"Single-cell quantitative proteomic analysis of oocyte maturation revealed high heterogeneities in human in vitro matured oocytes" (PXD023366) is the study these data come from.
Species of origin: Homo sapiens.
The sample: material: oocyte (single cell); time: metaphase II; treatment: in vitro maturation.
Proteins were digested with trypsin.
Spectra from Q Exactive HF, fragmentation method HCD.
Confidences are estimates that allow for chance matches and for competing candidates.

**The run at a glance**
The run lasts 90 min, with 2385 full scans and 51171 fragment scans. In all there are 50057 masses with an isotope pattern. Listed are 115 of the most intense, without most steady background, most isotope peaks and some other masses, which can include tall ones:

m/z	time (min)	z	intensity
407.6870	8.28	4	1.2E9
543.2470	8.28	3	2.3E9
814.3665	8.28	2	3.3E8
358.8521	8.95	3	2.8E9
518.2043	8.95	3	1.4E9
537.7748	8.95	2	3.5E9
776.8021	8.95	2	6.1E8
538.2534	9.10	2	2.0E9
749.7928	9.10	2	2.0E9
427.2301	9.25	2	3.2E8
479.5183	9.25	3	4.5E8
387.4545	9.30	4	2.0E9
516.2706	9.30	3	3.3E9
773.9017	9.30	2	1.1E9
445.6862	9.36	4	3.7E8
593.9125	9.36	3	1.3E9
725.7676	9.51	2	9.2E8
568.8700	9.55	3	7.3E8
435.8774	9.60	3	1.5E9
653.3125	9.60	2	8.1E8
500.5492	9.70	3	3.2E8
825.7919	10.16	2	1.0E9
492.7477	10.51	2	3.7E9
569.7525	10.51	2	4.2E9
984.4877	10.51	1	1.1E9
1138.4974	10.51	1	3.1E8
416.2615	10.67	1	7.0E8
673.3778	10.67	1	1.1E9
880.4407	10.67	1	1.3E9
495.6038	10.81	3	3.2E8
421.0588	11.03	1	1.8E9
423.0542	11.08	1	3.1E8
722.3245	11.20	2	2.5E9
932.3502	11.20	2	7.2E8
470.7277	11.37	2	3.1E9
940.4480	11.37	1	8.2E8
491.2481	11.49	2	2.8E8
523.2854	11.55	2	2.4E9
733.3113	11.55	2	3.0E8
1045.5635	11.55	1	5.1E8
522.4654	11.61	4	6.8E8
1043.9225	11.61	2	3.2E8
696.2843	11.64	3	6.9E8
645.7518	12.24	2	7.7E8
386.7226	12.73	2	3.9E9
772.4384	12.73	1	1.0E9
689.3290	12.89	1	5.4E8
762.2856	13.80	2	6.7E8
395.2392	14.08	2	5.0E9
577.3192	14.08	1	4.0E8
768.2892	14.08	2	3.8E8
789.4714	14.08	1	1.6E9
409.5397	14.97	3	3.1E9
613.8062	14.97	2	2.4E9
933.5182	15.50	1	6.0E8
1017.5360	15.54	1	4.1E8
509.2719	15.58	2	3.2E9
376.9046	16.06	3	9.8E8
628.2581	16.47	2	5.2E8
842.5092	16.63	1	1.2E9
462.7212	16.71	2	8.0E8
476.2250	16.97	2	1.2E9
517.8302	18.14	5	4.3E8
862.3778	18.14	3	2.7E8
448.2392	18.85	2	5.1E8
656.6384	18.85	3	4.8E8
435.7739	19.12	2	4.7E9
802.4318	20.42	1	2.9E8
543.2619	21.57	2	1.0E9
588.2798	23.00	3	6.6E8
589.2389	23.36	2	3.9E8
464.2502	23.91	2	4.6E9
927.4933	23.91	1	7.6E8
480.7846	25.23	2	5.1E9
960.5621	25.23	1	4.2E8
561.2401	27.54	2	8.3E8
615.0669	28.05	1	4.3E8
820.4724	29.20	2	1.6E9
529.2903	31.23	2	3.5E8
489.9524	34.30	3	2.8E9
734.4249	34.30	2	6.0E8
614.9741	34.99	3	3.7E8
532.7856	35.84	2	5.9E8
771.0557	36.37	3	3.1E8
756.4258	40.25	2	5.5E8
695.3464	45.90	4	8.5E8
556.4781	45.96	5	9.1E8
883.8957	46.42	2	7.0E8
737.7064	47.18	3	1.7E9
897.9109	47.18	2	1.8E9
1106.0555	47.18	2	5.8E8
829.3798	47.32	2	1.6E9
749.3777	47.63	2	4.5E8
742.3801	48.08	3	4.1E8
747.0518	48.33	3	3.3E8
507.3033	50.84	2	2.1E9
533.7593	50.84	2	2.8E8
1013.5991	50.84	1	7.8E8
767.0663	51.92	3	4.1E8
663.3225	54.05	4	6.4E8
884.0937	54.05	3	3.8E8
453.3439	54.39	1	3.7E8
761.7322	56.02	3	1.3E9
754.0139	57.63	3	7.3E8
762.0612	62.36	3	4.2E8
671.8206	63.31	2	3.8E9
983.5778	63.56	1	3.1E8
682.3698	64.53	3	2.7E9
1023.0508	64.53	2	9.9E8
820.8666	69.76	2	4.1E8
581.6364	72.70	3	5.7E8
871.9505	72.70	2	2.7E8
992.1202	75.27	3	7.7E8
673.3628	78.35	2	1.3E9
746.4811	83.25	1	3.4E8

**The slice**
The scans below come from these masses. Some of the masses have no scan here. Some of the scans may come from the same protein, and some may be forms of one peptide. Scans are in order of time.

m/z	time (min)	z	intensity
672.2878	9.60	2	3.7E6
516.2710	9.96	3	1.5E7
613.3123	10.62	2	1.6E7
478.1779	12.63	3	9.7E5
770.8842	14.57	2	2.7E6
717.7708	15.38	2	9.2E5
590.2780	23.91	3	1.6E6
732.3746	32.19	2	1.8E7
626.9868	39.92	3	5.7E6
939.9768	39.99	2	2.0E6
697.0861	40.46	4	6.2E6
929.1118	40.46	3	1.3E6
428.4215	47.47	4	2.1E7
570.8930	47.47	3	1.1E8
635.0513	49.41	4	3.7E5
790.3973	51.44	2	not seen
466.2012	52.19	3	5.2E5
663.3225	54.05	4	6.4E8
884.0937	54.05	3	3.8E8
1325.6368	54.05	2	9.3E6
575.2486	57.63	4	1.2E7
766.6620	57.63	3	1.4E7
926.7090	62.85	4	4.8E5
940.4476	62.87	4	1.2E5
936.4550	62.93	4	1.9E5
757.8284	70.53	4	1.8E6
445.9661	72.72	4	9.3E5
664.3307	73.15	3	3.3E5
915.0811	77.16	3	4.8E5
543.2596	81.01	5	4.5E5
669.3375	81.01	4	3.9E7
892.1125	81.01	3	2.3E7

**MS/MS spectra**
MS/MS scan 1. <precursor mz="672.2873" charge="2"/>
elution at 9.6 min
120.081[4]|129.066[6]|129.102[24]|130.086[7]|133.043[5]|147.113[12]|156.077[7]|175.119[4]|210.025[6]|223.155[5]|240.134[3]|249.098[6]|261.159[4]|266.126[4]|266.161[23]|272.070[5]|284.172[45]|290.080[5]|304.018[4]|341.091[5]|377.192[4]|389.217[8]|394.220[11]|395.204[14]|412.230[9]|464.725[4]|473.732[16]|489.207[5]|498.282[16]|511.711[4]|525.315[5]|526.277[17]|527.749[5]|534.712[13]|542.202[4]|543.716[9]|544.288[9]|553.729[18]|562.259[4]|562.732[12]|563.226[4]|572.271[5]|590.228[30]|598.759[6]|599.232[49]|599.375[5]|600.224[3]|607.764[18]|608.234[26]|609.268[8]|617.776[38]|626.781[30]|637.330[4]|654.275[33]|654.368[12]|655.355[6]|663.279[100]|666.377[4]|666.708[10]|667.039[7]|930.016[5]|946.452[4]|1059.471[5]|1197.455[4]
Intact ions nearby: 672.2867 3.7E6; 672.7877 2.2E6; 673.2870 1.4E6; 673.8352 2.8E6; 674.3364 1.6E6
What each peak is:
* 147.113 = y1
* 599.375 = y5
* 527.749 = y8²⁺
* 607.764 = y9²⁺
* 290.080 = b2
* 534.712 = b8²⁺
* 1197.455 = b9
* 599.232 = b9²⁺
* 129.102 = y1-H2O
* 130.086 = y1-NH3
* 598.759 = y9-H2O²⁺
* 272.070 = b2-H2O
* 590.228 = b9-H2O²⁺
* 663.279 = parent-H2O²⁺
* 133.043 = C(cam) immonium
Possible identities:
  EC[Carbamidomethyl]C[Carbamidomethyl]EKPLLEK plus a calcium ion in place of two protons (+37.947 Da), site not determined - very likely, 90%
Source protein: Albumin (ALB, P02768)

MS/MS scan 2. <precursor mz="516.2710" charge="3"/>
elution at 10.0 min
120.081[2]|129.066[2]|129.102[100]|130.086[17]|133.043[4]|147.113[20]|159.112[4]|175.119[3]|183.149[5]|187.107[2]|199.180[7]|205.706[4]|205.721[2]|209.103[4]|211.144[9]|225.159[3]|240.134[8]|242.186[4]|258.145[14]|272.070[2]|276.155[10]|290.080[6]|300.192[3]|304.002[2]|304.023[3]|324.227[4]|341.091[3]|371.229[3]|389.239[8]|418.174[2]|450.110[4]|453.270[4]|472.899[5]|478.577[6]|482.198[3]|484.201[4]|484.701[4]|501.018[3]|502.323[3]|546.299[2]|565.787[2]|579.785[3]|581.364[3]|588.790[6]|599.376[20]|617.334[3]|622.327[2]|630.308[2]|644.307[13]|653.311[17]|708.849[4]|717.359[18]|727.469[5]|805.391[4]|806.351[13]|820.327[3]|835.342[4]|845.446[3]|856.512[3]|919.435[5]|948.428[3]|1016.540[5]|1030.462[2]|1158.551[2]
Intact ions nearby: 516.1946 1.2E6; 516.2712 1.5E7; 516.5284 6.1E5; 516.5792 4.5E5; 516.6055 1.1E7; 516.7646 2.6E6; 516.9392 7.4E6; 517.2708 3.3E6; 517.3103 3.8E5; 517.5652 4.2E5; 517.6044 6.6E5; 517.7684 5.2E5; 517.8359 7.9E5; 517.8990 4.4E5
What each peak is:
* 147.113 = y1
* 276.155 = y2
* 389.239 = y3
* 502.323 = y4
* 599.376 = y5
* 300.192 = y5²⁺
* 727.469 = y6
* 856.512 = y7
* 1016.540 = y8
* 588.790 = y9²⁺
* 653.311 = y10²⁺
* 717.359 = y11²⁺
* 478.577 = y11³⁺
* 242.186 = b2
* 371.229 = b3
* 820.327 = b6
* 948.428 = b7
* 579.785 = b9²⁺
* 129.102 = y1-H2O
* 130.086 = y1-NH3
* 258.145 = y2-H2O
* 581.364 = y5-H2O
* 644.307 = y10-H2O²⁺
* 708.849 = y11-NH3²⁺
* 225.159 = b2-NH3
* 183.149 = PL-CO internal
* 211.144 = PL internal
* 272.070 = EC[Carbamidomethyl]-H2O internal
* 290.080 = EC[Carbamidomethyl] internal
* 324.227 = PLL internal
* 418.174 = KEC[Carbamidomethyl] internal
* 450.110 = EC[Carbamidomethyl]C[Carbamidomethyl] internal
* 453.270 = PLLE internal
* 133.043 = C(cam) immonium
Possible identities:
  LKEC[Carbamidomethyl]C[Carbamidomethyl]EKPLLEK - near certain, 99%
Source protein: Albumin (ALB, P02768)

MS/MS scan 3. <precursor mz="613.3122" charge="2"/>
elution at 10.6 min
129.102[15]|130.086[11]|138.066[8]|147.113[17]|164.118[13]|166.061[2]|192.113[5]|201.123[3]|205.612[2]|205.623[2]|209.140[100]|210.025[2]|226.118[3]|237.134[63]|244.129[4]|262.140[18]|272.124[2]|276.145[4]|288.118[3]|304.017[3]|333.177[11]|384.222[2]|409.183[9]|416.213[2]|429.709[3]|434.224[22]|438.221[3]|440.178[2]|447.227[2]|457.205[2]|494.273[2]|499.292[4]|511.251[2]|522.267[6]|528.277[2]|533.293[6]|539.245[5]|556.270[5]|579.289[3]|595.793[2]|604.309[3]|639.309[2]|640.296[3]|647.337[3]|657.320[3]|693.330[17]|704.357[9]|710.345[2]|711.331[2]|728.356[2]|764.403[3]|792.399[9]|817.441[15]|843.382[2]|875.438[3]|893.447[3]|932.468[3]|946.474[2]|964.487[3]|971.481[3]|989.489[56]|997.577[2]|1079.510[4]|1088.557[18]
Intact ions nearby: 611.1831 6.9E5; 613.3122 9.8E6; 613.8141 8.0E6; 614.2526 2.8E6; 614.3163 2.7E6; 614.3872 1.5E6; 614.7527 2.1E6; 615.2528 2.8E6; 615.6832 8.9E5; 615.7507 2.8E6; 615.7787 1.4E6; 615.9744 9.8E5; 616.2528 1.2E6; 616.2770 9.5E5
What each peak is:
* 147.113 = y1
* 262.140 = y2
* 333.177 = y3
* 434.224 = y4
* 533.293 = y5
* 647.337 = y6
* 704.357 = y7
* 817.441 = y8
* 932.468 = y9
* 989.489 = y10
* 1088.557 = y11
* 237.134 = b2
* 409.183 = b4
* 522.267 = b5
* 579.289 = b6
* 693.330 = b7
* 792.399 = b8
* 893.447 = b9
* 447.227 = b9²⁺
* 964.487 = b10
* 1079.510 = b11
* 129.102 = y1-H2O
* 130.086 = y1-NH3
* 244.129 = y2-H2O
* 416.213 = y4-H2O
* 971.481 = y10-H2O
* 276.145 = b3-H2O
* 875.438 = b9-H2O
* 438.221 = b9-H2O²⁺
* 946.474 = b10-H2O
* 209.140 = a2
* 494.273 = a5
* 764.403 = a8
* 604.309 = parent-H2O²⁺
* 201.123 = VT internal
* 272.124 = VGD internal
* 288.118 = TAD internal
* 384.222 = LGNV internal
Possible identities:
  HVGDLGNVTADK - near certain, 99%
Source protein: Superoxide dismutase [Cu-Zn] (SOD1, P00441)

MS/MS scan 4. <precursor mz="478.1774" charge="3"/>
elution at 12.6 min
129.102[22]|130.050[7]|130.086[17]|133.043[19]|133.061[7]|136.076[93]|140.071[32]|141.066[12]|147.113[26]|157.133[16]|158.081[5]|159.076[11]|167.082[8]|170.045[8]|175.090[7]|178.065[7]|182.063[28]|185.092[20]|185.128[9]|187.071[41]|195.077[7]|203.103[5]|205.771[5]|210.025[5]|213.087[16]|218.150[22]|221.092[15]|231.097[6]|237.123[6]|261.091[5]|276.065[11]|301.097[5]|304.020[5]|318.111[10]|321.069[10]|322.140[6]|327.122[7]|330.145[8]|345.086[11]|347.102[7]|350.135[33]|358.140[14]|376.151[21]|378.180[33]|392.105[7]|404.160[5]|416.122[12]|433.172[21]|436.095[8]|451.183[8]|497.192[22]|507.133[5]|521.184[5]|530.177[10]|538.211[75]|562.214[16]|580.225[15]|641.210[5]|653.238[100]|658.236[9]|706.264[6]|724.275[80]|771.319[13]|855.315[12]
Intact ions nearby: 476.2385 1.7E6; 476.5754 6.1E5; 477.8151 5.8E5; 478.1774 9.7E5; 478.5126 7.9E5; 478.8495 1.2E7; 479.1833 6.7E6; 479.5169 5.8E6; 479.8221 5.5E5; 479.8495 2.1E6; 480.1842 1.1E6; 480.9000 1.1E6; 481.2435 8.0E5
What each peak is: none made
Possible identities: no peptide assigned

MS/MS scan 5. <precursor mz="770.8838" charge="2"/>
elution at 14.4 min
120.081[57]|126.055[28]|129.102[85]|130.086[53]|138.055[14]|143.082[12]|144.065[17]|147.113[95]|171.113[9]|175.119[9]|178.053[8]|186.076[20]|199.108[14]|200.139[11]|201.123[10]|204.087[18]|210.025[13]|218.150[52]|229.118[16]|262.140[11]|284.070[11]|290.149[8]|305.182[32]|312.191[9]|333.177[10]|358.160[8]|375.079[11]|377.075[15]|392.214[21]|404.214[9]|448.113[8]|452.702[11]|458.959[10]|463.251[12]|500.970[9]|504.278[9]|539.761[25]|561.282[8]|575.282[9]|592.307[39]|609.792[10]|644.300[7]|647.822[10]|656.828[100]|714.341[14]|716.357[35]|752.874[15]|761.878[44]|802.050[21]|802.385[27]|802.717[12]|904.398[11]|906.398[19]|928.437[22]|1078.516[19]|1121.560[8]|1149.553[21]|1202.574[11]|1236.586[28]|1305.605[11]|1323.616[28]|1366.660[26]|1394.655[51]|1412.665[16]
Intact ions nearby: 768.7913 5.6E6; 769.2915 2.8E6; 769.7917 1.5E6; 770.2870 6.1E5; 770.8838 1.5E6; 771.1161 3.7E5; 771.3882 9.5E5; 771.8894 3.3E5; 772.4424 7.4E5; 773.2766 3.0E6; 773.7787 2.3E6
What each peak is:
* 147.113 = y1
* 218.150 = y2
* 305.182 = y3
* 392.214 = y4
* 463.251 = y5
* 592.307 = y11²⁺
* 656.828 = y12²⁺
* 714.341 = y13²⁺
* 229.118 = b2
* 358.160 = b3
* 1078.516 = b9
* 539.761 = b9²⁺
* 1149.553 = b10
* 575.282 = b10²⁺
* 1236.586 = b11
* 1323.616 = b12
* 1394.655 = b13
* 129.102 = y1-H2O
* 130.086 = y1-NH3
* 200.139 = y2-H2O
* 647.822 = y12-H2O²⁺
* 609.792 = b11-H2O²⁺
* 1305.605 = b12-H2O
* 201.123 = a2
* 1121.560 = a10
* 1366.660 = a13
* 761.878 = parent-H2O²⁺
Possible identities:
  LDELRDEGKASSAK and a sodium ion in place of a proton (+21.982 Da), position not fixed by the fragments - very likely, 90%
Source protein: Albumin (ALB, P02768)

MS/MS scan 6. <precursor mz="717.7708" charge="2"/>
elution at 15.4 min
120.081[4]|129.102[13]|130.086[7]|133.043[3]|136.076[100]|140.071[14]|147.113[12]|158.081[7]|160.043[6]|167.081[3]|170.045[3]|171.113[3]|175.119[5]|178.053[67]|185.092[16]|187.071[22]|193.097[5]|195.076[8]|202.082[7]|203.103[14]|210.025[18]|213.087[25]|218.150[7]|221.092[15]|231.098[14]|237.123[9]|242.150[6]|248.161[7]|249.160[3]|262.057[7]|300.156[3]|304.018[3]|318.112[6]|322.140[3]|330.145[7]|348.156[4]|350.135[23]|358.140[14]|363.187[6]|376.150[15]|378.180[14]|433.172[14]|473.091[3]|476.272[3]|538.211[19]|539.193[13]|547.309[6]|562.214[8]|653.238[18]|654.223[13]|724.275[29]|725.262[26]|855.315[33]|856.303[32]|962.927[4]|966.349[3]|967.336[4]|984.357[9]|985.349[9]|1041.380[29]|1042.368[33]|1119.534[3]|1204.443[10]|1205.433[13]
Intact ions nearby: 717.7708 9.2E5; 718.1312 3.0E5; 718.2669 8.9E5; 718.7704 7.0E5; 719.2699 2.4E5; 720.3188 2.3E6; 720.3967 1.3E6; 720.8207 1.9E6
What each peak is:
* 147.113 = y1
* 218.150 = y2
* 378.180 = y3
* 538.211 = y4
* 653.238 = y5
* 724.275 = y6
* 855.315 = y7
* 984.357 = y8
* 1041.380 = y9
* 1204.443 = y10
* 231.098 = b2
* 129.102 = y1-H2O
* 130.086 = y1-NH3
* 966.349 = y8-H2O
* 967.336 = y8-NH3
* 213.087 = b2-H2O
* 376.150 = b3-H2O
* 433.172 = b4-H2O
* 562.214 = b5-H2O
* 203.103 = a2
* 187.071 = GE internal
* 193.097 = YG-CO internal
* 221.092 = YG internal
* 318.112 = GEM internal
* 322.140 = TYG internal
* 350.135 = YGE internal
* 133.043 = C(cam) immonium
* 136.076 = Y immonium
Possible identities:
  ETYGEMADC[Carbamidomethyl]C[Carbamidomethyl]AK - near certain, 99%
Source protein: Albumin (ALB, P02768)

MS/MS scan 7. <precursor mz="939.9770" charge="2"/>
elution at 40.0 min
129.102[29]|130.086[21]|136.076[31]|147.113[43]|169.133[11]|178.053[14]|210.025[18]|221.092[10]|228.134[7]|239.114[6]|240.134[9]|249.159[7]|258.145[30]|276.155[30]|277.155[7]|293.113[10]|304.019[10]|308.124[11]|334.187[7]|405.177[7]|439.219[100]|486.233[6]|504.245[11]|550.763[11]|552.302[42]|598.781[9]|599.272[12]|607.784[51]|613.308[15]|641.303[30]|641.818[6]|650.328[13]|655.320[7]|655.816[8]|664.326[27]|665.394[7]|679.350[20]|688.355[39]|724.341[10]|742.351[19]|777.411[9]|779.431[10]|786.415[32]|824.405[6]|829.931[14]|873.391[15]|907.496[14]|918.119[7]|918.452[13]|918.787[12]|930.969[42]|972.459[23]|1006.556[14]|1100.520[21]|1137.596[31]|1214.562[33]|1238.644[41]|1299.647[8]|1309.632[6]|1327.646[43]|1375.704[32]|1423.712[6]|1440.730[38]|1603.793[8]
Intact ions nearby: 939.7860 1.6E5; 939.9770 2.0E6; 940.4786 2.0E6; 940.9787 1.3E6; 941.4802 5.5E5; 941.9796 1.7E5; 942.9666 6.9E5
What each peak is:
* 147.113 = y1
* 276.155 = y2
* 439.219 = y3
* 552.302 = y4
* 779.431 = y6
* 907.496 = y7
* 1006.556 = y8
* 1137.596 = y9
* 1238.644 = y10
* 1375.704 = y11
* 688.355 = y11²⁺
* 786.415 = y13²⁺
* 829.931 = y14²⁺
* 221.092 = b2
* 308.124 = b3
* 405.177 = b4
* 504.245 = b5
* 641.303 = b6
* 742.351 = b7
* 873.391 = b8
* 972.459 = b9
* 1100.520 = b10
* 550.763 = b10²⁺
* 1214.562 = b11
* 607.784 = b11²⁺
* 1327.646 = b12
* 664.326 = b12²⁺
* 1440.730 = b13
* 1603.793 = b14
* 129.102 = y1-H2O
* 130.086 = y1-NH3
* 258.145 = y2-H2O
* 679.350 = y11-H2O²⁺
* 777.411 = y13-H2O²⁺
* 486.233 = b5-H2O
* 724.341 = b7-H2O
* 598.781 = b11-H2O²⁺
* 599.272 = b11-NH3²⁺
* 1309.632 = b12-H2O
* 655.320 = b12-H2O²⁺
* 655.816 = b12-NH3²⁺
* 1423.712 = b13-NH3
* 613.308 = a6
* 1299.647 = a12
* 930.969 = parent-H2O²⁺
* 228.134 = VQ internal
* 239.114 = HT internal
* 249.159 = IY-CO internal
* 277.155 = IY internal
* 293.113 = YE internal
* 334.187 = PVH internal
* 136.076 = Y immonium
Possible identities:
  YGSPVHTMVQNIIYEK - near certain, 99%
Source protein: Growth/differentiation factor 9 (GDF9, O60383)

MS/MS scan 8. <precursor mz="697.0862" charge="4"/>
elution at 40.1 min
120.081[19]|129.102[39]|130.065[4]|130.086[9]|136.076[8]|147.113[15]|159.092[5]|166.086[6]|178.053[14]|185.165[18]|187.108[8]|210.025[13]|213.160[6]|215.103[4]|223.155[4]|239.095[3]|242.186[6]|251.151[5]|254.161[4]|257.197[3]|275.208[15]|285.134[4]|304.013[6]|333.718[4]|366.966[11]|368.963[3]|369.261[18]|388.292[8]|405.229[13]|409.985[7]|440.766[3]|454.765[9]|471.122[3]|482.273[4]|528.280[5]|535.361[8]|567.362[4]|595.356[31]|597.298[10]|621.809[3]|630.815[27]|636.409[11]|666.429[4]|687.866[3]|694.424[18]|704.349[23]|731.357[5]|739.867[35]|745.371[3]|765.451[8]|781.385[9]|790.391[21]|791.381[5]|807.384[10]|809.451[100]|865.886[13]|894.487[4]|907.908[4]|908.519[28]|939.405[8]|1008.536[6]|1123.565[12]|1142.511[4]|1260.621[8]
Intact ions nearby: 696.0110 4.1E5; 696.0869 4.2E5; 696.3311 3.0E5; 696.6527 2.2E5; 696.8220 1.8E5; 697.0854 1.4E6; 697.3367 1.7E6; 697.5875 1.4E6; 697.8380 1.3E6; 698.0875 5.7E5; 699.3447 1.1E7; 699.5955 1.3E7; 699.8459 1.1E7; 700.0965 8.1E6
What each peak is:
* 147.113 = y1
* 275.208 = y2
* 388.292 = y3
* 535.361 = y4
* 636.409 = y5
* 765.451 = y6
* 894.487 = y7
* 1008.536 = y8
* 1123.565 = y9
* 1260.621 = y10
* 630.815 = y10²⁺
* 704.349 = y11²⁺
* 739.867 = y12²⁺
* 790.391 = y13²⁺
* 865.886 = y14²⁺
* 939.405 = y15²⁺
* 213.160 = b2
* 369.261 = b3
* 595.356 = b5
* 694.424 = b6
* 809.451 = b7
* 405.229 = b7²⁺
* 908.519 = b8
* 454.765 = b8²⁺
* 528.280 = b9²⁺
* 129.102 = y1-H2O
* 130.086 = y1-NH3
* 257.197 = y2-H2O
* 621.809 = y10-H2O²⁺
* 731.357 = y12-NH3²⁺
* 781.385 = y13-H2O²⁺
* 185.165 = a2
* 567.362 = a5
* 666.429 = a6
* 187.108 = VD-CO internal
* 215.103 = VD internal
* 242.186 = LK internal
* 254.161 = RP internal
* 285.134 = FH internal
* 471.122 = M[Oxidation]C[Trioxidation]TA internal
* 482.273 = VRPE internal
* 120.081 = F immonium
Possible identities:
  LVRPEVDVM[Oxidation]C[Trioxidation]TAFHDNEETFLKK - very likely, 90%
Source protein: Albumin (ALB, P02768)

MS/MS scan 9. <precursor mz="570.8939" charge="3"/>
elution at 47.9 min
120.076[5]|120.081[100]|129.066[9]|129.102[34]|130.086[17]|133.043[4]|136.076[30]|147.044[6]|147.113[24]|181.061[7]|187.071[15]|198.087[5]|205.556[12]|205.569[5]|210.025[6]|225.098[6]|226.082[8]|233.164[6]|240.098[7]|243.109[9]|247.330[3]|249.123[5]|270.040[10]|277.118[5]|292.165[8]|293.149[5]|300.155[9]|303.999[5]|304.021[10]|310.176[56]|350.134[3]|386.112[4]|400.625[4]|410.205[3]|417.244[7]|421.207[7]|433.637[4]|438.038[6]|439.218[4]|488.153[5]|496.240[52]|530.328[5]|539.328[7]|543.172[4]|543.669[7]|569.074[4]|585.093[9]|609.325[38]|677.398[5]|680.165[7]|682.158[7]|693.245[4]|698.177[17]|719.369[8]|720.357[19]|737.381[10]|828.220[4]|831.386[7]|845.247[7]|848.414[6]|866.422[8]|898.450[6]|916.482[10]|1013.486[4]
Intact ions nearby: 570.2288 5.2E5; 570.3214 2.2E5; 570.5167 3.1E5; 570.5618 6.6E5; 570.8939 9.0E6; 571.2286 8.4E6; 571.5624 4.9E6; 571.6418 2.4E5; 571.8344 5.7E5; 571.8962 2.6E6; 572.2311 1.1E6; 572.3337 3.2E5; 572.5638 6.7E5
What each peak is:
* 147.113 = y1
* 310.176 = y2
* 439.218 = y3
* 496.240 = y4
* 609.325 = y5
* 737.381 = y6
* 866.422 = y7
* 1013.486 = y8
* 243.109 = b2
* 585.093 = b4
* 698.177 = b5
* 845.247 = b6
* 129.102 = y1-H2O
* 130.086 = y1-NH3
* 292.165 = y2-H2O
* 293.149 = y2-NH3
* 421.207 = y3-H2O
* 719.369 = y6-H2O
* 720.357 = y6-NH3
* 848.414 = y7-H2O
* 225.098 = b2-H2O
* 226.082 = b2-NH3
* 386.112 = b3-NH3
* 680.165 = b5-H2O
* 828.220 = b6-NH3
* 187.071 = GE internal
* 249.123 = FE-CO internal
* 277.118 = FE internal
* 300.155 = LGE internal
* 350.134 = GEY internal
* 120.081 = F immonium
* 133.043 = C(cam) immonium
* 136.076 = Y immonium
Possible identities:
  QNC[Carbamidomethyl]ELFEQLGEYK, carrying an iron(III) ion in place of three protons (+52.911 Da) at an undetermined site - very likely, 90%
Source protein: Albumin (ALB, P02768)

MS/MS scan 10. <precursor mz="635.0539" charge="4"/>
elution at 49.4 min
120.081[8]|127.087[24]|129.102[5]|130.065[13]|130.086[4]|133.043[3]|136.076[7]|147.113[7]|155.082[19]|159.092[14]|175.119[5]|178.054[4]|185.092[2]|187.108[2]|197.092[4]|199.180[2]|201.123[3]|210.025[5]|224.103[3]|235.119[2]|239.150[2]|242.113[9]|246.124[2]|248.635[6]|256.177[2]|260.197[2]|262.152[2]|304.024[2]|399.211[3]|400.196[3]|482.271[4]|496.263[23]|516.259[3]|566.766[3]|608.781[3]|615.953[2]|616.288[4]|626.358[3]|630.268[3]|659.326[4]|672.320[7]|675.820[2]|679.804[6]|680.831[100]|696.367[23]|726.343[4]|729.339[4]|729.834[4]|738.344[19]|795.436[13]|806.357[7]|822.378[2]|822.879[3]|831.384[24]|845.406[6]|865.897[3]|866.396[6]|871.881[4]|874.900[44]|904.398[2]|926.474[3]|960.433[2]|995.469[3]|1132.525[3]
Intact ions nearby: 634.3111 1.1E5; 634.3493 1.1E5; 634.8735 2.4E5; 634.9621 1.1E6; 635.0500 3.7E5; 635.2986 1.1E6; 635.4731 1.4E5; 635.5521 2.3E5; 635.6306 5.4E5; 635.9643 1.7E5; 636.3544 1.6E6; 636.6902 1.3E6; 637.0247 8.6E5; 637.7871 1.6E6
What each peak is:
* 147.113 = y1
* 260.197 = y2
* 995.469 = y8
* 1132.525 = y9
* 566.766 = y9²⁺
* 675.820 = y11²⁺
* 726.343 = y12²⁺
* 806.357 = y13²⁺
* 871.881 = y14²⁺
* 256.177 = b2
* 482.271 = b4
* 696.367 = b6
* 795.436 = b7
* 926.474 = b8
* 129.102 = y1-H2O
* 130.086 = y1-NH3
* 239.150 = b2-NH3
* 120.081 = b2-NH3²⁺
* 133.043 = C(cam) immonium
Possible identities:
  VRPEVDVMC[Carbamidomethyl]TAFHDNEETFLK - near certain, 99%
Source protein: Albumin (ALB, P02768)

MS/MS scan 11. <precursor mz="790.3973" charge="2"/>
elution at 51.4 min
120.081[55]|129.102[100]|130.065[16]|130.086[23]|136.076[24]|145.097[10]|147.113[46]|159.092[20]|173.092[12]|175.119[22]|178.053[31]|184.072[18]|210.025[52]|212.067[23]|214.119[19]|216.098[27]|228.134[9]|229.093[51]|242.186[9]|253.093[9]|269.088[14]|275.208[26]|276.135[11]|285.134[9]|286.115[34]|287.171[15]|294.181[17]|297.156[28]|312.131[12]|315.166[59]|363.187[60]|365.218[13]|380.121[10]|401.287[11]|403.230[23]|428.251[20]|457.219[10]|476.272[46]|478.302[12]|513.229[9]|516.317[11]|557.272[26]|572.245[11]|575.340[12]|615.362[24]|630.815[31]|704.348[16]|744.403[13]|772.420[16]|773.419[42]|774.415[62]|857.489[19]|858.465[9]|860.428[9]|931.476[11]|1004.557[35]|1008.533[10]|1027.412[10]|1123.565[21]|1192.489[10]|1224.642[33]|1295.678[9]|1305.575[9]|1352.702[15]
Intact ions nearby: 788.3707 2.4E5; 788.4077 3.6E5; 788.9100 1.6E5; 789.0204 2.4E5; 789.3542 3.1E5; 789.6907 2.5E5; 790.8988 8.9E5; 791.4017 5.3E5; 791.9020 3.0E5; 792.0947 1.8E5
Compared with scan 8, this peptide measures about 1205.54 Da lighter. Shared peaks include that scan's y1, y2, y8, y9, y10²⁺ and y11²⁺.
What each peak is:
* 147.113 = y1
* 275.208 = y2
* 1008.533 = y8
* 1123.565 = y9
* 630.815 = y10²⁺
* 704.348 = y11²⁺
* 173.092 = b2
* 457.219 = b4
* 572.245 = b5
* 1192.489 = b10
* 1305.575 = b11
* 129.102 = y1-H2O
* 130.086 = y1-NH3
* 1027.412 = b9-H2O
* 145.097 = a2
* 120.081 = F immonium
Possible identities:
  TAFHDNEETFLKK - near certain, 99%
Source protein: Albumin (ALB, P02768)

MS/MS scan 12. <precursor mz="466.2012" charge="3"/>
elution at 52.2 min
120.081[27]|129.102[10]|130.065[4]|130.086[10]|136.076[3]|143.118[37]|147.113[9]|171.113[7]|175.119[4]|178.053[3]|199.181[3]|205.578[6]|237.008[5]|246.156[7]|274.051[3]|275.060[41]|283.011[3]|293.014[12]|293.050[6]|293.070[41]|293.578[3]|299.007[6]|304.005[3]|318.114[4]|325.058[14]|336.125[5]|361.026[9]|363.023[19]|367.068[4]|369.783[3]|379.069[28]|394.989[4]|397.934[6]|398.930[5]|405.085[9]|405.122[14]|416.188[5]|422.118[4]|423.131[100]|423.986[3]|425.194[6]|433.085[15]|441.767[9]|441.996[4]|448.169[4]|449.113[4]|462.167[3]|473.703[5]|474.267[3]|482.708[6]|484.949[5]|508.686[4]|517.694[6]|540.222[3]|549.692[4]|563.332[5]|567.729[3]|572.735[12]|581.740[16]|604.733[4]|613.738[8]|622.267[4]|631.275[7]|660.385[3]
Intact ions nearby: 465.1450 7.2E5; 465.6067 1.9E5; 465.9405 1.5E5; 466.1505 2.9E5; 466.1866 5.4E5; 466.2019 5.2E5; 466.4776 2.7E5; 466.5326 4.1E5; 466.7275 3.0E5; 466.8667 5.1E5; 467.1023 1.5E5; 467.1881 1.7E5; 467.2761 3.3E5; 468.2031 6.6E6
What each peak is: none made
Possible identities: unknown

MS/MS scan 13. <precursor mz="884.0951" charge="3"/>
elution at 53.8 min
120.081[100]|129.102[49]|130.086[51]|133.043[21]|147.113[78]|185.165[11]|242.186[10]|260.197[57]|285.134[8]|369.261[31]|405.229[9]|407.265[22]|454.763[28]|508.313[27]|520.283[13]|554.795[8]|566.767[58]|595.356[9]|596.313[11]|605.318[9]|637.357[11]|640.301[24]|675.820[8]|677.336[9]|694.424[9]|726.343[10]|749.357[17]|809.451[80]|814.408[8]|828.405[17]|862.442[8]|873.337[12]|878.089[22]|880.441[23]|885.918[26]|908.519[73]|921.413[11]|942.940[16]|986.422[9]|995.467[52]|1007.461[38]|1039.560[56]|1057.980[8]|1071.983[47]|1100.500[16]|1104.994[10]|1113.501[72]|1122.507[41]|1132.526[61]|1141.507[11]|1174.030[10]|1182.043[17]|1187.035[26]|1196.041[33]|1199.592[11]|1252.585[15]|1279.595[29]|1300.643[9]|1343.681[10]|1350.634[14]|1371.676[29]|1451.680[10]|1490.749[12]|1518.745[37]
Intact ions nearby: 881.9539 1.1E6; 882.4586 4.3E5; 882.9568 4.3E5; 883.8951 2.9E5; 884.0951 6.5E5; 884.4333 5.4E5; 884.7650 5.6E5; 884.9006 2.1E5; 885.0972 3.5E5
Against scan 10, the neutral mass is about 113.08 Da heavier. Shared peaks include that scan's y1, y2, y8, y9, y9²⁺, y11²⁺ and y12²⁺. Shifted by that mass: that scan's b2 to 369.261 (b3 here), b4 to 595.356 (b5 here), b6 to 809.451 (b7 here), b7 to 908.519 (b8 here), b8 to 1039.560 (b9 here).
What each peak is:
* 147.113 = y1
* 260.197 = y2
* 407.265 = y3
* 508.313 = y4
* 637.357 = y5
* 880.441 = y7
* 995.467 = y8
* 1132.526 = y9
* 566.767 = y9²⁺
* 1279.595 = y10
* 640.301 = y10²⁺
* 1350.634 = y11
* 675.820 = y11²⁺
* 1451.680 = y12
* 726.343 = y12²⁺
* 921.413 = y15²⁺
* 1141.507 = y19²⁺
* 369.261 = b3
* 595.356 = b5
* 694.424 = b6
* 809.451 = b7
* 405.229 = b7²⁺
* 908.519 = b8
* 454.763 = b8²⁺
* 1039.560 = b9
* 520.283 = b9²⁺
* 1199.592 = b10
* 1300.643 = b11
* 1371.676 = b12
* 1518.745 = b13
* 828.405 = b14²⁺
* 885.918 = b15²⁺
* 942.940 = b16²⁺
* 1007.461 = b17²⁺
* 1071.983 = b18²⁺
* 1122.507 = b19²⁺
* 1196.041 = b20²⁺
* 1252.585 = b21²⁺
* 129.102 = y1-H2O
* 130.086 = y1-NH3
* 242.186 = y2-H2O
* 677.336 = b12-H2O²⁺
* 1113.501 = b19-H2O²⁺
* 1187.035 = b20-H2O²⁺
* 185.165 = a2
* 1343.681 = a12
* 1490.749 = a13
* 878.089 = parent-H2O³⁺
* 285.134 = FH internal
* 120.081 = F immonium
* 133.043 = C(cam) immonium
Possible identities:
  LVRPEVDVMC[Carbamidomethyl]TAFHDNEETFLK - near certain, 99%
Source protein: Albumin (ALB, P02768)

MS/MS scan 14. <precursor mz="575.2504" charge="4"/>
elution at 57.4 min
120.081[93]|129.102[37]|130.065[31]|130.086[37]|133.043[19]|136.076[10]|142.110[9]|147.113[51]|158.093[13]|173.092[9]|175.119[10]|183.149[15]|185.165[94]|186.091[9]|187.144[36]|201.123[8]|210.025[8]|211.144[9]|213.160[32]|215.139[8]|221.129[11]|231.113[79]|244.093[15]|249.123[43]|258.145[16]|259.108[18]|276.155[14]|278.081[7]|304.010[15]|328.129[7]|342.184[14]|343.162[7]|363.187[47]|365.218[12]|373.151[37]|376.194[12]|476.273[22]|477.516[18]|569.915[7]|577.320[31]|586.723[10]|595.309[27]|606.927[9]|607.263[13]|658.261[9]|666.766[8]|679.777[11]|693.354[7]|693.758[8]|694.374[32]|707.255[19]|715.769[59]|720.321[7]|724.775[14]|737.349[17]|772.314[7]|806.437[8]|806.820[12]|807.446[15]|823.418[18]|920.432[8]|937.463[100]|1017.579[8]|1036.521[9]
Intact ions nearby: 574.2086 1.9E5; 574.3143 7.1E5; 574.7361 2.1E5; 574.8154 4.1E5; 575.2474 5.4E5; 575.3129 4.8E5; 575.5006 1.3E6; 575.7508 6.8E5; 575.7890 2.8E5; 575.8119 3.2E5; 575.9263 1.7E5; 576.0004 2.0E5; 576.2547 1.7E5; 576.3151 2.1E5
What each peak is:
* 147.113 = y1
* 276.155 = y2
* 363.187 = y3
* 476.273 = y4
* 577.320 = y5
* 737.349 = y6
* 569.915 = y14³⁺
* 724.775 = b12²⁺
* 129.102 = y1-H2O
* 130.086 = y1-NH3
* 258.145 = y2-H2O
* 173.092 = y3-H2O²⁺
* 720.321 = y6-NH3
* 259.108 = b2-H2O
* 373.151 = b3-H2O
* 715.769 = b12-H2O²⁺
* 772.314 = b13-H2O²⁺
* 249.123 = a2
* 120.081 = F immonium
* 133.043 = C(cam) immonium
Possible identities:
  EFNAETFTFHADIC[Carbamidomethyl]TLSEK plus a calcium ion in place of two protons (+37.947 Da), site not determined - very likely, 90%
Source protein: Albumin (ALB, P02768)

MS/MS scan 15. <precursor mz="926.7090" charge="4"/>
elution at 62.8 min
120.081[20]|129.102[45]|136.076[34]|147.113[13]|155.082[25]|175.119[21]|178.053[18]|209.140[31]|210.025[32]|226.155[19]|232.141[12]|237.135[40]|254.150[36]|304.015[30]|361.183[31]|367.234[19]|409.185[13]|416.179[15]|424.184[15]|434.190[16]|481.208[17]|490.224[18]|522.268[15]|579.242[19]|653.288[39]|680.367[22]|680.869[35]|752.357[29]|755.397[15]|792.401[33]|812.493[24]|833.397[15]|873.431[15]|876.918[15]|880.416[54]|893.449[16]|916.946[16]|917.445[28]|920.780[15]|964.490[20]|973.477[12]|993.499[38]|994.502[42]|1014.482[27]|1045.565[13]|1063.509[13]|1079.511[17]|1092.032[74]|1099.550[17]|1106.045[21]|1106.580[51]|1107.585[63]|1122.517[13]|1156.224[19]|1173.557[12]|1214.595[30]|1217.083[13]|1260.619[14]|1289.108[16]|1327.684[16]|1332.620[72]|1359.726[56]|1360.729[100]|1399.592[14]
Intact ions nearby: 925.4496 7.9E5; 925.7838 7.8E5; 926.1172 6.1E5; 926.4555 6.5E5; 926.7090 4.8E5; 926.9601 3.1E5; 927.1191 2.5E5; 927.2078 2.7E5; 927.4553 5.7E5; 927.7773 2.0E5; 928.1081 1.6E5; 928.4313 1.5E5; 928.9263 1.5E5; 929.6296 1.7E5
What each peak is: none made
Possible identities: not identified

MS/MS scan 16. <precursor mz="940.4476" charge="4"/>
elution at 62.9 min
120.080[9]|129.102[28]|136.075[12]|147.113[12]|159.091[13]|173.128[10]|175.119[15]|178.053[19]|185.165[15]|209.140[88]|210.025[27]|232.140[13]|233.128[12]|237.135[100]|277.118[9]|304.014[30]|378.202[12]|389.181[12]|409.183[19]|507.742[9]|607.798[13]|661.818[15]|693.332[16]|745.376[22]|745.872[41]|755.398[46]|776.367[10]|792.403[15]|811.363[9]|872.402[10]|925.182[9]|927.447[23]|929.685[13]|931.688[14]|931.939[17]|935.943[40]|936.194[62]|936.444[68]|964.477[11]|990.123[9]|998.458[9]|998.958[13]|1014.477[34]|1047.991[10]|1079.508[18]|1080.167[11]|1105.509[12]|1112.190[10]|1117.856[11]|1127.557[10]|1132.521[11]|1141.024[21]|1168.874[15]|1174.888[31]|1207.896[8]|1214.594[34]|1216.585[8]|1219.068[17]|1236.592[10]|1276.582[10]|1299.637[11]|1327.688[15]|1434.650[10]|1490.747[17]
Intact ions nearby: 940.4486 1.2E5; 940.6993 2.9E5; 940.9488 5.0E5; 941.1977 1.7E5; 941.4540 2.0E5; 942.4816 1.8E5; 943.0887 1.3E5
Compared with scan 3, the neutral mass is about 2533.15 Da heavier. The peaks in common include that scan's b2, b4, b7, b8, b10 and b11.
What each peak is:
* 175.119 = y1
* 232.140 = y2
* 755.398 = y6
* 378.202 = y6²⁺
* 927.447 = y8
* 1014.477 = y9
* 507.742 = y9²⁺
* 1127.557 = y10
* 1214.594 = y11
* 607.798 = y11²⁺
* 1327.688 = y12
* 998.458 = y18²⁺
* 1047.991 = y19²⁺
* 1105.509 = y20²⁺
* 1141.024 = y21²⁺
* 1219.068 = y23²⁺
* 1276.582 = y24²⁺
* 1174.888 = y34³⁺
* 1207.896 = y35³⁺
* 237.135 = b2
* 409.183 = b4
* 693.332 = b7
* 792.403 = b8
* 964.477 = b10
* 1079.508 = b11
* 661.818 = b13²⁺
* 811.363 = b24³⁺
* 1132.521 = y21-NH3²⁺
* 209.140 = a2
* 935.943 = parent-H2O⁴⁺
* 936.194 = parent-NH3⁴⁺
* 936.444 = parent-NH3⁴⁺ M+1
* 998.958 = y18²⁺ M+1
Possible identities:
  HVGDLGNVTADKDGVADVSIEDSVISLSGDHC[Carbamidomethyl]IIGR, carrying a calcium ion in place of two protons (+37.947 Da) at an undetermined site - very likely, 90%
Source protein: Superoxide dismutase [Cu-Zn] (SOD1, P00441)

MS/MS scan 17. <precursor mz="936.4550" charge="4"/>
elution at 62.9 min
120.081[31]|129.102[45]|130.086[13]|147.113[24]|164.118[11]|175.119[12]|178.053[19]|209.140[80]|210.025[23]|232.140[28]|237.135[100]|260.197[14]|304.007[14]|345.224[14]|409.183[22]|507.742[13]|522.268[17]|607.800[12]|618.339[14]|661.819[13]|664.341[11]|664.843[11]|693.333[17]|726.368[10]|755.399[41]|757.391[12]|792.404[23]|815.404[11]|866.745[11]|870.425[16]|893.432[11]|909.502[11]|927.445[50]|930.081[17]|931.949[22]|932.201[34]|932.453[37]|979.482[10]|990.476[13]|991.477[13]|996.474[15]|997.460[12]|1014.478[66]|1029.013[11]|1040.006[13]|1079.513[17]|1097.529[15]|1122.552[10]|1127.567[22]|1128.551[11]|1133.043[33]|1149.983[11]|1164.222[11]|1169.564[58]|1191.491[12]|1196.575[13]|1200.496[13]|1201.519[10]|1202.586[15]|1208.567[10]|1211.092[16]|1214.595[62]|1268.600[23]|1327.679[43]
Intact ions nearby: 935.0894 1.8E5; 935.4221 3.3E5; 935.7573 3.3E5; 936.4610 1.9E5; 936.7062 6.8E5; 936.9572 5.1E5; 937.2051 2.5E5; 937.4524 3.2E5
Relative to scan 16, the neutral mass is about 15.97 Da lighter. Shared peaks include that scan's y6, y8, y9, y9²⁺, y10, y11, y11²⁺ and y12. Shifted by that mass, divided by the ion's charge: scan 16's y20²⁺ to 1097.529, y21²⁺ to 1133.043, y23²⁺ to 1211.092, y24²⁺ to 1268.600, y34³⁺ to 1169.564.
What each peak is:
* 175.119 = y1
* 232.140 = y2
* 345.224 = y3
* 618.339 = y5
* 755.399 = y6
* 870.425 = y7
* 927.445 = y8
* 1014.478 = y9
* 507.742 = y9²⁺
* 1127.567 = y10
* 1214.595 = y11
* 607.800 = y11²⁺
* 1327.679 = y12
* 664.341 = y12²⁺
* 757.391 = y14²⁺
* 979.482 = y18²⁺
* 1029.013 = y19²⁺
* 1097.529 = y20²⁺
* 1133.043 = y21²⁺
* 1211.092 = y23²⁺
* 1268.600 = y24²⁺
* 1169.564 = y34³⁺
* 1202.586 = y35³⁺
* 237.135 = b2
* 409.183 = b4
* 522.268 = b5
* 693.333 = b7
* 792.404 = b8
* 1079.513 = b11
* 661.819 = b13²⁺
* 1208.567 = b24²⁺
* 996.474 = y9-H2O
* 997.460 = y9-NH3
* 1196.575 = y11-H2O
* 209.140 = a2
* 931.949 = parent-H2O⁴⁺
* 932.201 = parent-NH3⁴⁺
* 664.843 = y12²⁺ M+1
* 932.453 = parent-NH3⁴⁺ M+1
Possible identities:
  HVGDLGNVTADKDGVADVSIEDSVISLSGDHC[Carbamidomethyl]IIGR with a sodium ion in place of a proton (+21.982 Da) (unlocalised) - very likely, 90%
Source protein: Superoxide dismutase [Cu-Zn] (SOD1, P00441)

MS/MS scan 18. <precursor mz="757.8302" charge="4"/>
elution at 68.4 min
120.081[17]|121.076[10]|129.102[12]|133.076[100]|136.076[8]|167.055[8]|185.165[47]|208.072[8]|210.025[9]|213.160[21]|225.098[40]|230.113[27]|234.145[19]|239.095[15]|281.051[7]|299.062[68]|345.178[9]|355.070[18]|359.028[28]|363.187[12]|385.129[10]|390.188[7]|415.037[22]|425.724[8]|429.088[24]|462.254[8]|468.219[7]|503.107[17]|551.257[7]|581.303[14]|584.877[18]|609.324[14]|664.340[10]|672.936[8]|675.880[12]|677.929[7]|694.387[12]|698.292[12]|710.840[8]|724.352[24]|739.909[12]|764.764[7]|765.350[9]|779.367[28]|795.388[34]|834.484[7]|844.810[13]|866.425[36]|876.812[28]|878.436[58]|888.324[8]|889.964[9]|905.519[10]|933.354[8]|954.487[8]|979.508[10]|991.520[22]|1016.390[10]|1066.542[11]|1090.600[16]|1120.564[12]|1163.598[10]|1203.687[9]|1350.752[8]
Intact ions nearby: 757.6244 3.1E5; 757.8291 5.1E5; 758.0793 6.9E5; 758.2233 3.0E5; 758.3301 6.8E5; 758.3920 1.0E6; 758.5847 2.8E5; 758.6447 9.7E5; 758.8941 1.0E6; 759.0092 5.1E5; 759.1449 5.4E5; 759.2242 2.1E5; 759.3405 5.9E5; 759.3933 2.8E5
What each peak is:
* 234.145 = y2
* 363.187 = y3
* 462.254 = y4
* 609.324 = y5
* 724.352 = y6
* 795.388 = y7
* 866.425 = y8
* 979.508 = y9
* 1066.542 = y10
* 1163.598 = y11
* 225.098 = b2
* 385.129 = b3
* 698.292 = b6
* 876.812 = b15²⁺
* 933.354 = b16²⁺
* 129.102 = y1-H2O
* 345.178 = y3-H2O
* 1016.390 = b18-H2O²⁺
* 120.081 = F immonium
Possible identities:
  SHC[Carbamidomethyl]IAEVENDEM[Oxidation]PADLPSLAADFVESK, carrying a potassium ion in place of a proton (+37.956 Da) at an undetermined site - very likely, 90%
Source protein: Albumin (ALB, P02768)

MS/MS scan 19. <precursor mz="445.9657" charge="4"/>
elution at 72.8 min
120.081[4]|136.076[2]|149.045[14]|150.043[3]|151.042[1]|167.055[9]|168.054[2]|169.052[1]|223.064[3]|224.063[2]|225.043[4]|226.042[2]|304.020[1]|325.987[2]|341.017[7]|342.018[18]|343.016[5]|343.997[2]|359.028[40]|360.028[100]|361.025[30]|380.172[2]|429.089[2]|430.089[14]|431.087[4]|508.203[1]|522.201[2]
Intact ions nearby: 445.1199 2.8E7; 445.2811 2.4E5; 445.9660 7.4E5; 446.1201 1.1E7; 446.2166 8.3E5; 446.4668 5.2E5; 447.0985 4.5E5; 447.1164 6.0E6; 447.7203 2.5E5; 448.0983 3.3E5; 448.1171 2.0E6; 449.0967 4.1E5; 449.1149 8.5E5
What each peak is: none made
Possible identities: unidentified

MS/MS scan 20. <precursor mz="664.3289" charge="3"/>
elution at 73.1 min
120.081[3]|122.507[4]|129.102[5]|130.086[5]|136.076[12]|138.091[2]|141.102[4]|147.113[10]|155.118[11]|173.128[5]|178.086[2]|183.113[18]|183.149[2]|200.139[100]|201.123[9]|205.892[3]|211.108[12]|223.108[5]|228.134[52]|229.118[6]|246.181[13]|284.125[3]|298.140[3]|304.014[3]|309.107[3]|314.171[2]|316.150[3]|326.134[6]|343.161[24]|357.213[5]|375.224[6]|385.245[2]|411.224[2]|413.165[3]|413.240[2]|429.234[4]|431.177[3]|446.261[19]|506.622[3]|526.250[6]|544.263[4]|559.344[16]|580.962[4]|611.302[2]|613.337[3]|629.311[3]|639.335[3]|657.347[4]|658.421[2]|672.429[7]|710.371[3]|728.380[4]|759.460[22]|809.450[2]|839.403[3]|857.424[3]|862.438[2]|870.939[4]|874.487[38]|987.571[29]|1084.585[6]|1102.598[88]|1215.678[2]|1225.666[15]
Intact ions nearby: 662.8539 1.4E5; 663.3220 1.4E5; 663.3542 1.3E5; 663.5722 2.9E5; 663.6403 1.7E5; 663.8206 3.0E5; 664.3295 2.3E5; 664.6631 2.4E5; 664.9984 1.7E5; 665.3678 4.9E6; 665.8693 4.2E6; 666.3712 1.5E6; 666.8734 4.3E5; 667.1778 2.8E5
What each peak is: none made
Possible identities: no peptide assigned

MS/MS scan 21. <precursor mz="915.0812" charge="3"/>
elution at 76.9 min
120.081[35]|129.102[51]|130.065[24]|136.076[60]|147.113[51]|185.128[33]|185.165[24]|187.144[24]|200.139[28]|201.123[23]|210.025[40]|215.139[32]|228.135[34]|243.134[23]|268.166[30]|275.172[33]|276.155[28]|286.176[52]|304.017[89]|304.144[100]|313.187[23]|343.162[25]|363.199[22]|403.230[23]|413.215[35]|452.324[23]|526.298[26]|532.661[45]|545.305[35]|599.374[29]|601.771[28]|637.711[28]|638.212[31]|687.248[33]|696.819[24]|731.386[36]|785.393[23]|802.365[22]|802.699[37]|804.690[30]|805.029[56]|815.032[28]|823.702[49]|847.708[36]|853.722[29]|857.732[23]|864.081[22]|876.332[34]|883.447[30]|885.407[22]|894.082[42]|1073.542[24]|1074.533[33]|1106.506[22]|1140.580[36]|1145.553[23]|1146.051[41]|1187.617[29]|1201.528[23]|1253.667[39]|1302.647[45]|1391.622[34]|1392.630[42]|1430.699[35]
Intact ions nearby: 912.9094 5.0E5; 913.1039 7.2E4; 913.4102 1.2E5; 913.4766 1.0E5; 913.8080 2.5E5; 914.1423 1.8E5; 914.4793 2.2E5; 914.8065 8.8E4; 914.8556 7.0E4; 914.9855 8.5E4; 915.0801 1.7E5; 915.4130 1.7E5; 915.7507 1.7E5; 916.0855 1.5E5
What each peak is:
* 147.113 = y1
* 276.155 = y2
* 413.215 = y3
* 526.298 = y4
* 313.187 = y5²⁺
* 785.393 = y6
* 1140.580 = y9
* 1253.667 = y10
* 304.144 = b2
* 129.102 = y1-H2O
* 637.711 = b10-H2O²⁺
* 687.248 = b11-H2O²⁺
* 268.166 = SVV-H2O internal
* 286.176 = SVV internal
* 136.076 = Y immonium
* 638.212 = b10-H2O²⁺ M+1
Possible identities:
  RM[Oxidation]PC[Carbamidomethyl]AEDYLSVVLNQLC[Carbamidomethyl]VLHEK with an iron(III) ion in place of three protons (+52.911 Da) (unlocalised) - toss-up, 40%
Source protein: Albumin (ALB, P02768), if the peptide is right

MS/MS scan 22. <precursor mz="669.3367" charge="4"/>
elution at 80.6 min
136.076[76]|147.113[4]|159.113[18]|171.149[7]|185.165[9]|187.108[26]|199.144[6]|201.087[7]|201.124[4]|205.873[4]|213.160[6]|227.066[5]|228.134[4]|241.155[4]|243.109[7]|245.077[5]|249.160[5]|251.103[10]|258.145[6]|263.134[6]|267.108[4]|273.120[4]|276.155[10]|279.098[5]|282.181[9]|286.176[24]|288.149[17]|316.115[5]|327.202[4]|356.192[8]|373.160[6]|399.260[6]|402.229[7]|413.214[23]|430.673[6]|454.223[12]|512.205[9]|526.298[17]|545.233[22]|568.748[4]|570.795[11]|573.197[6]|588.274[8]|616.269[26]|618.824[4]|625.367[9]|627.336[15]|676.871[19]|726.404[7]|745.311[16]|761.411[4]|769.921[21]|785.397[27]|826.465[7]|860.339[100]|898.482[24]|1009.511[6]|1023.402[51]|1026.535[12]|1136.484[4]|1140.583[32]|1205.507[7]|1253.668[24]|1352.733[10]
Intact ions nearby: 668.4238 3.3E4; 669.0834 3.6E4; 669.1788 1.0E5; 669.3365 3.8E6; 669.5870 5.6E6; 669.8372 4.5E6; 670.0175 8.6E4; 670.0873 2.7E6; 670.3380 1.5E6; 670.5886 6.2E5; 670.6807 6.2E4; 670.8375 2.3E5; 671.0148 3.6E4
What each peak is:
* 147.113 = y1
* 276.155 = y2
* 413.214 = y3
* 526.298 = y4
* 625.367 = y5
* 785.397 = y6
* 898.482 = y7
* 1026.535 = y8
* 1140.583 = y9
* 570.795 = y9²⁺
* 1253.668 = y10
* 627.336 = y10²⁺
* 1352.733 = y11
* 676.871 = y11²⁺
* 726.404 = y12²⁺
* 769.921 = y13²⁺
* 826.465 = y14²⁺
* 288.149 = b2
* 545.233 = b4
* 273.120 = b4²⁺
* 616.269 = b5
* 745.311 = b6
* 373.160 = b6²⁺
* 860.339 = b7
* 430.673 = b7²⁺
* 1023.402 = b8
* 512.205 = b8²⁺
* 1136.484 = b9
* 568.748 = b9²⁺
* 258.145 = y2-H2O
* 1009.511 = y8-NH3
* 618.824 = y10-NH3²⁺
* 761.411 = y13-NH3²⁺
* 1205.507 = b10-H2O
* 588.274 = a5
* 159.113 = SV-CO internal
* 171.149 = VV-CO internal
* 185.165 = VL-CO internal
* 187.108 = SV internal
* 199.144 = VV internal
* 201.087 = AE internal
* 201.124 = LS internal
* 213.160 = VL internal
* 227.066 = ED-H2O internal
* 228.134 = LN internal
* 243.109 = NQ internal
* 245.077 = ED internal
* 251.103 = DY-CO internal
* 267.108 = HE internal
* 279.098 = DY internal
* 286.176 = SVV internal
* 316.115 = AED internal
* 327.202 = VLN internal
* 356.192 = LNQ internal
* 399.260 = LSVV internal
* 573.197 = PC[Carbamidomethyl]AED internal
* 136.076 = Y immonium
Possible identities:
  RMPC[Carbamidomethyl]AEDYLSVVLNQLC[Carbamidomethyl]VLHEK - near certain, 99%
Source protein: Albumin (ALB, P02768)

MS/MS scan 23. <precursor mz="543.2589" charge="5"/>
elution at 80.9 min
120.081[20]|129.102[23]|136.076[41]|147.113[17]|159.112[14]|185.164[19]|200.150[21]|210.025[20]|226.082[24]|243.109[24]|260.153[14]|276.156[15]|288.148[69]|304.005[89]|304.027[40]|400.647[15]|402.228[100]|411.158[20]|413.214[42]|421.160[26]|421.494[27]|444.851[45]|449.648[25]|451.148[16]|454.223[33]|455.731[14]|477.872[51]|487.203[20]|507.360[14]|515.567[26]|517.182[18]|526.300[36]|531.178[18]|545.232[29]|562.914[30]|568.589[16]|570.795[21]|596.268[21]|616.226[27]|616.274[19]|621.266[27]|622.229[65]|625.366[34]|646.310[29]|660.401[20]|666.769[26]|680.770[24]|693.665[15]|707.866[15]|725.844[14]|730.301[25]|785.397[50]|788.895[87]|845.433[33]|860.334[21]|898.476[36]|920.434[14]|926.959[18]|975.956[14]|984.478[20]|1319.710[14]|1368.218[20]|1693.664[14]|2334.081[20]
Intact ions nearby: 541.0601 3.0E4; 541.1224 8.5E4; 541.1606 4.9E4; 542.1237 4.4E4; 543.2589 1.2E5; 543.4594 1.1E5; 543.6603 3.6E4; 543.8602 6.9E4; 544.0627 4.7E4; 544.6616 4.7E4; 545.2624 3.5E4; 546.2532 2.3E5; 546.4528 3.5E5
What each peak is: none made
Possible identities: unknown

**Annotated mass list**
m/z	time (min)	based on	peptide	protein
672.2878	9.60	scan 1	EC[Carbamidomethyl]C[Carbamidomethyl]EKPLLEK plus a calcium ion in place of two protons (+37.947 Da), site not determined	ALB
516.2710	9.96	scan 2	LKEC[Carbamidomethyl]C[Carbamidomethyl]EKPLLEK	ALB
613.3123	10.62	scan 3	HVGDLGNVTADK	SOD1
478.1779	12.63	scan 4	unknown	-
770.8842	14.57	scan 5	LDELRDEGKASSAK plus a sodium ion in place of a proton (+21.982 Da), site not determined	ALB
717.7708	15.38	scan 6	ETYGEMADC[Carbamidomethyl]C[Carbamidomethyl]AK	ALB
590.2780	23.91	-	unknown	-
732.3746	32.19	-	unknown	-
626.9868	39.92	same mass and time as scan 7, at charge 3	YGSPVHTMVQNIIYEK	GDF9
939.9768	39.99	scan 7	YGSPVHTMVQNIIYEK	GDF9
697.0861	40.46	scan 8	LVRPEVDVM[Oxidation]C[Trioxidation]TAFHDNEETFLKK	ALB
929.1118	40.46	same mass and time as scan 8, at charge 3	LVRPEVDVM[Oxidation]C[Trioxidation]TAFHDNEETFLKK	ALB
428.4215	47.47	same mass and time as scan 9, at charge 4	QNC[Carbamidomethyl]ELFEQLGEYK, carrying an iron(III) ion in place of three protons (+52.911 Da) at an undetermined site	ALB
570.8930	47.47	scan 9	QNC[Carbamidomethyl]ELFEQLGEYK with an iron(III) ion in place of three protons (+52.911 Da) (unlocalised)	ALB
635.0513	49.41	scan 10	VRPEVDVMC[Carbamidomethyl]TAFHDNEETFLK	ALB
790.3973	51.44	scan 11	TAFHDNEETFLKK	ALB
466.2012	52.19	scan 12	unknown	-
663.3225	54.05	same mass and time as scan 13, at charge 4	LVRPEVDVMC[Carbamidomethyl]TAFHDNEETFLK	ALB
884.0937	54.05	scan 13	LVRPEVDVMC[Carbamidomethyl]TAFHDNEETFLK	ALB
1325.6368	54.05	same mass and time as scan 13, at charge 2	LVRPEVDVMC[Carbamidomethyl]TAFHDNEETFLK	ALB
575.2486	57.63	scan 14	EFNAETFTFHADIC[Carbamidomethyl]TLSEK with a calcium ion in place of two protons (+37.947 Da); the site is not settled	ALB
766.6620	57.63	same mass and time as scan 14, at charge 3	EFNAETFTFHADIC[Carbamidomethyl]TLSEK + a calcium ion in place of two protons (+37.947 Da) (site open)	ALB
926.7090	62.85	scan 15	unknown	-
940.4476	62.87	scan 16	HVGDLGNVTADKDGVADVSIEDSVISLSGDHC[Carbamidomethyl]IIGR plus a calcium ion in place of two protons (+37.947 Da), site not determined	SOD1
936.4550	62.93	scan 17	HVGDLGNVTADKDGVADVSIEDSVISLSGDHC[Carbamidomethyl]IIGR + a sodium ion in place of a proton (+21.982 Da) (site open)	SOD1
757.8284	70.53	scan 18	SHC[Carbamidomethyl]IAEVENDEM[Oxidation]PADLPSLAADFVESK, carrying a potassium ion in place of a proton (+37.956 Da) at an undetermined site	ALB
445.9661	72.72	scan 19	unknown	-
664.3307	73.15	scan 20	unknown	-
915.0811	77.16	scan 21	RM[Oxidation]PC[Carbamidomethyl]AEDYLSVVLNQLC[Carbamidomethyl]VLHEK plus an iron(III) ion in place of three protons (+52.911 Da), site not determined (only a guess)	ALB, if the peptide is right
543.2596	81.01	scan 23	unknown	-
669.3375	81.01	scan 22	RMPC[Carbamidomethyl]AEDYLSVVLNQLC[Carbamidomethyl]VLHEK	ALB
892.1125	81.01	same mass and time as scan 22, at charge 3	RMPC[Carbamidomethyl]AEDYLSVVLNQLC[Carbamidomethyl]VLHEK	ALB

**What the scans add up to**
- Scans 1, 2, 5, 6, 8, 9, 10, 11, 13, 14, 18 and 22: 12 peptides of Albumin (ALB, P02768). These scans cover residues 106-117, 139-161, 206-219, 299-337, 414-426, 469-490 and 525-543 of its 609 residues. Scan 21 may belong here too.
- Scans 3, 16 and 17: 2 peptides of Superoxide dismutase [Cu-Zn] (SOD1, P00441). These scans cover residues 81-116 of its 154 residues.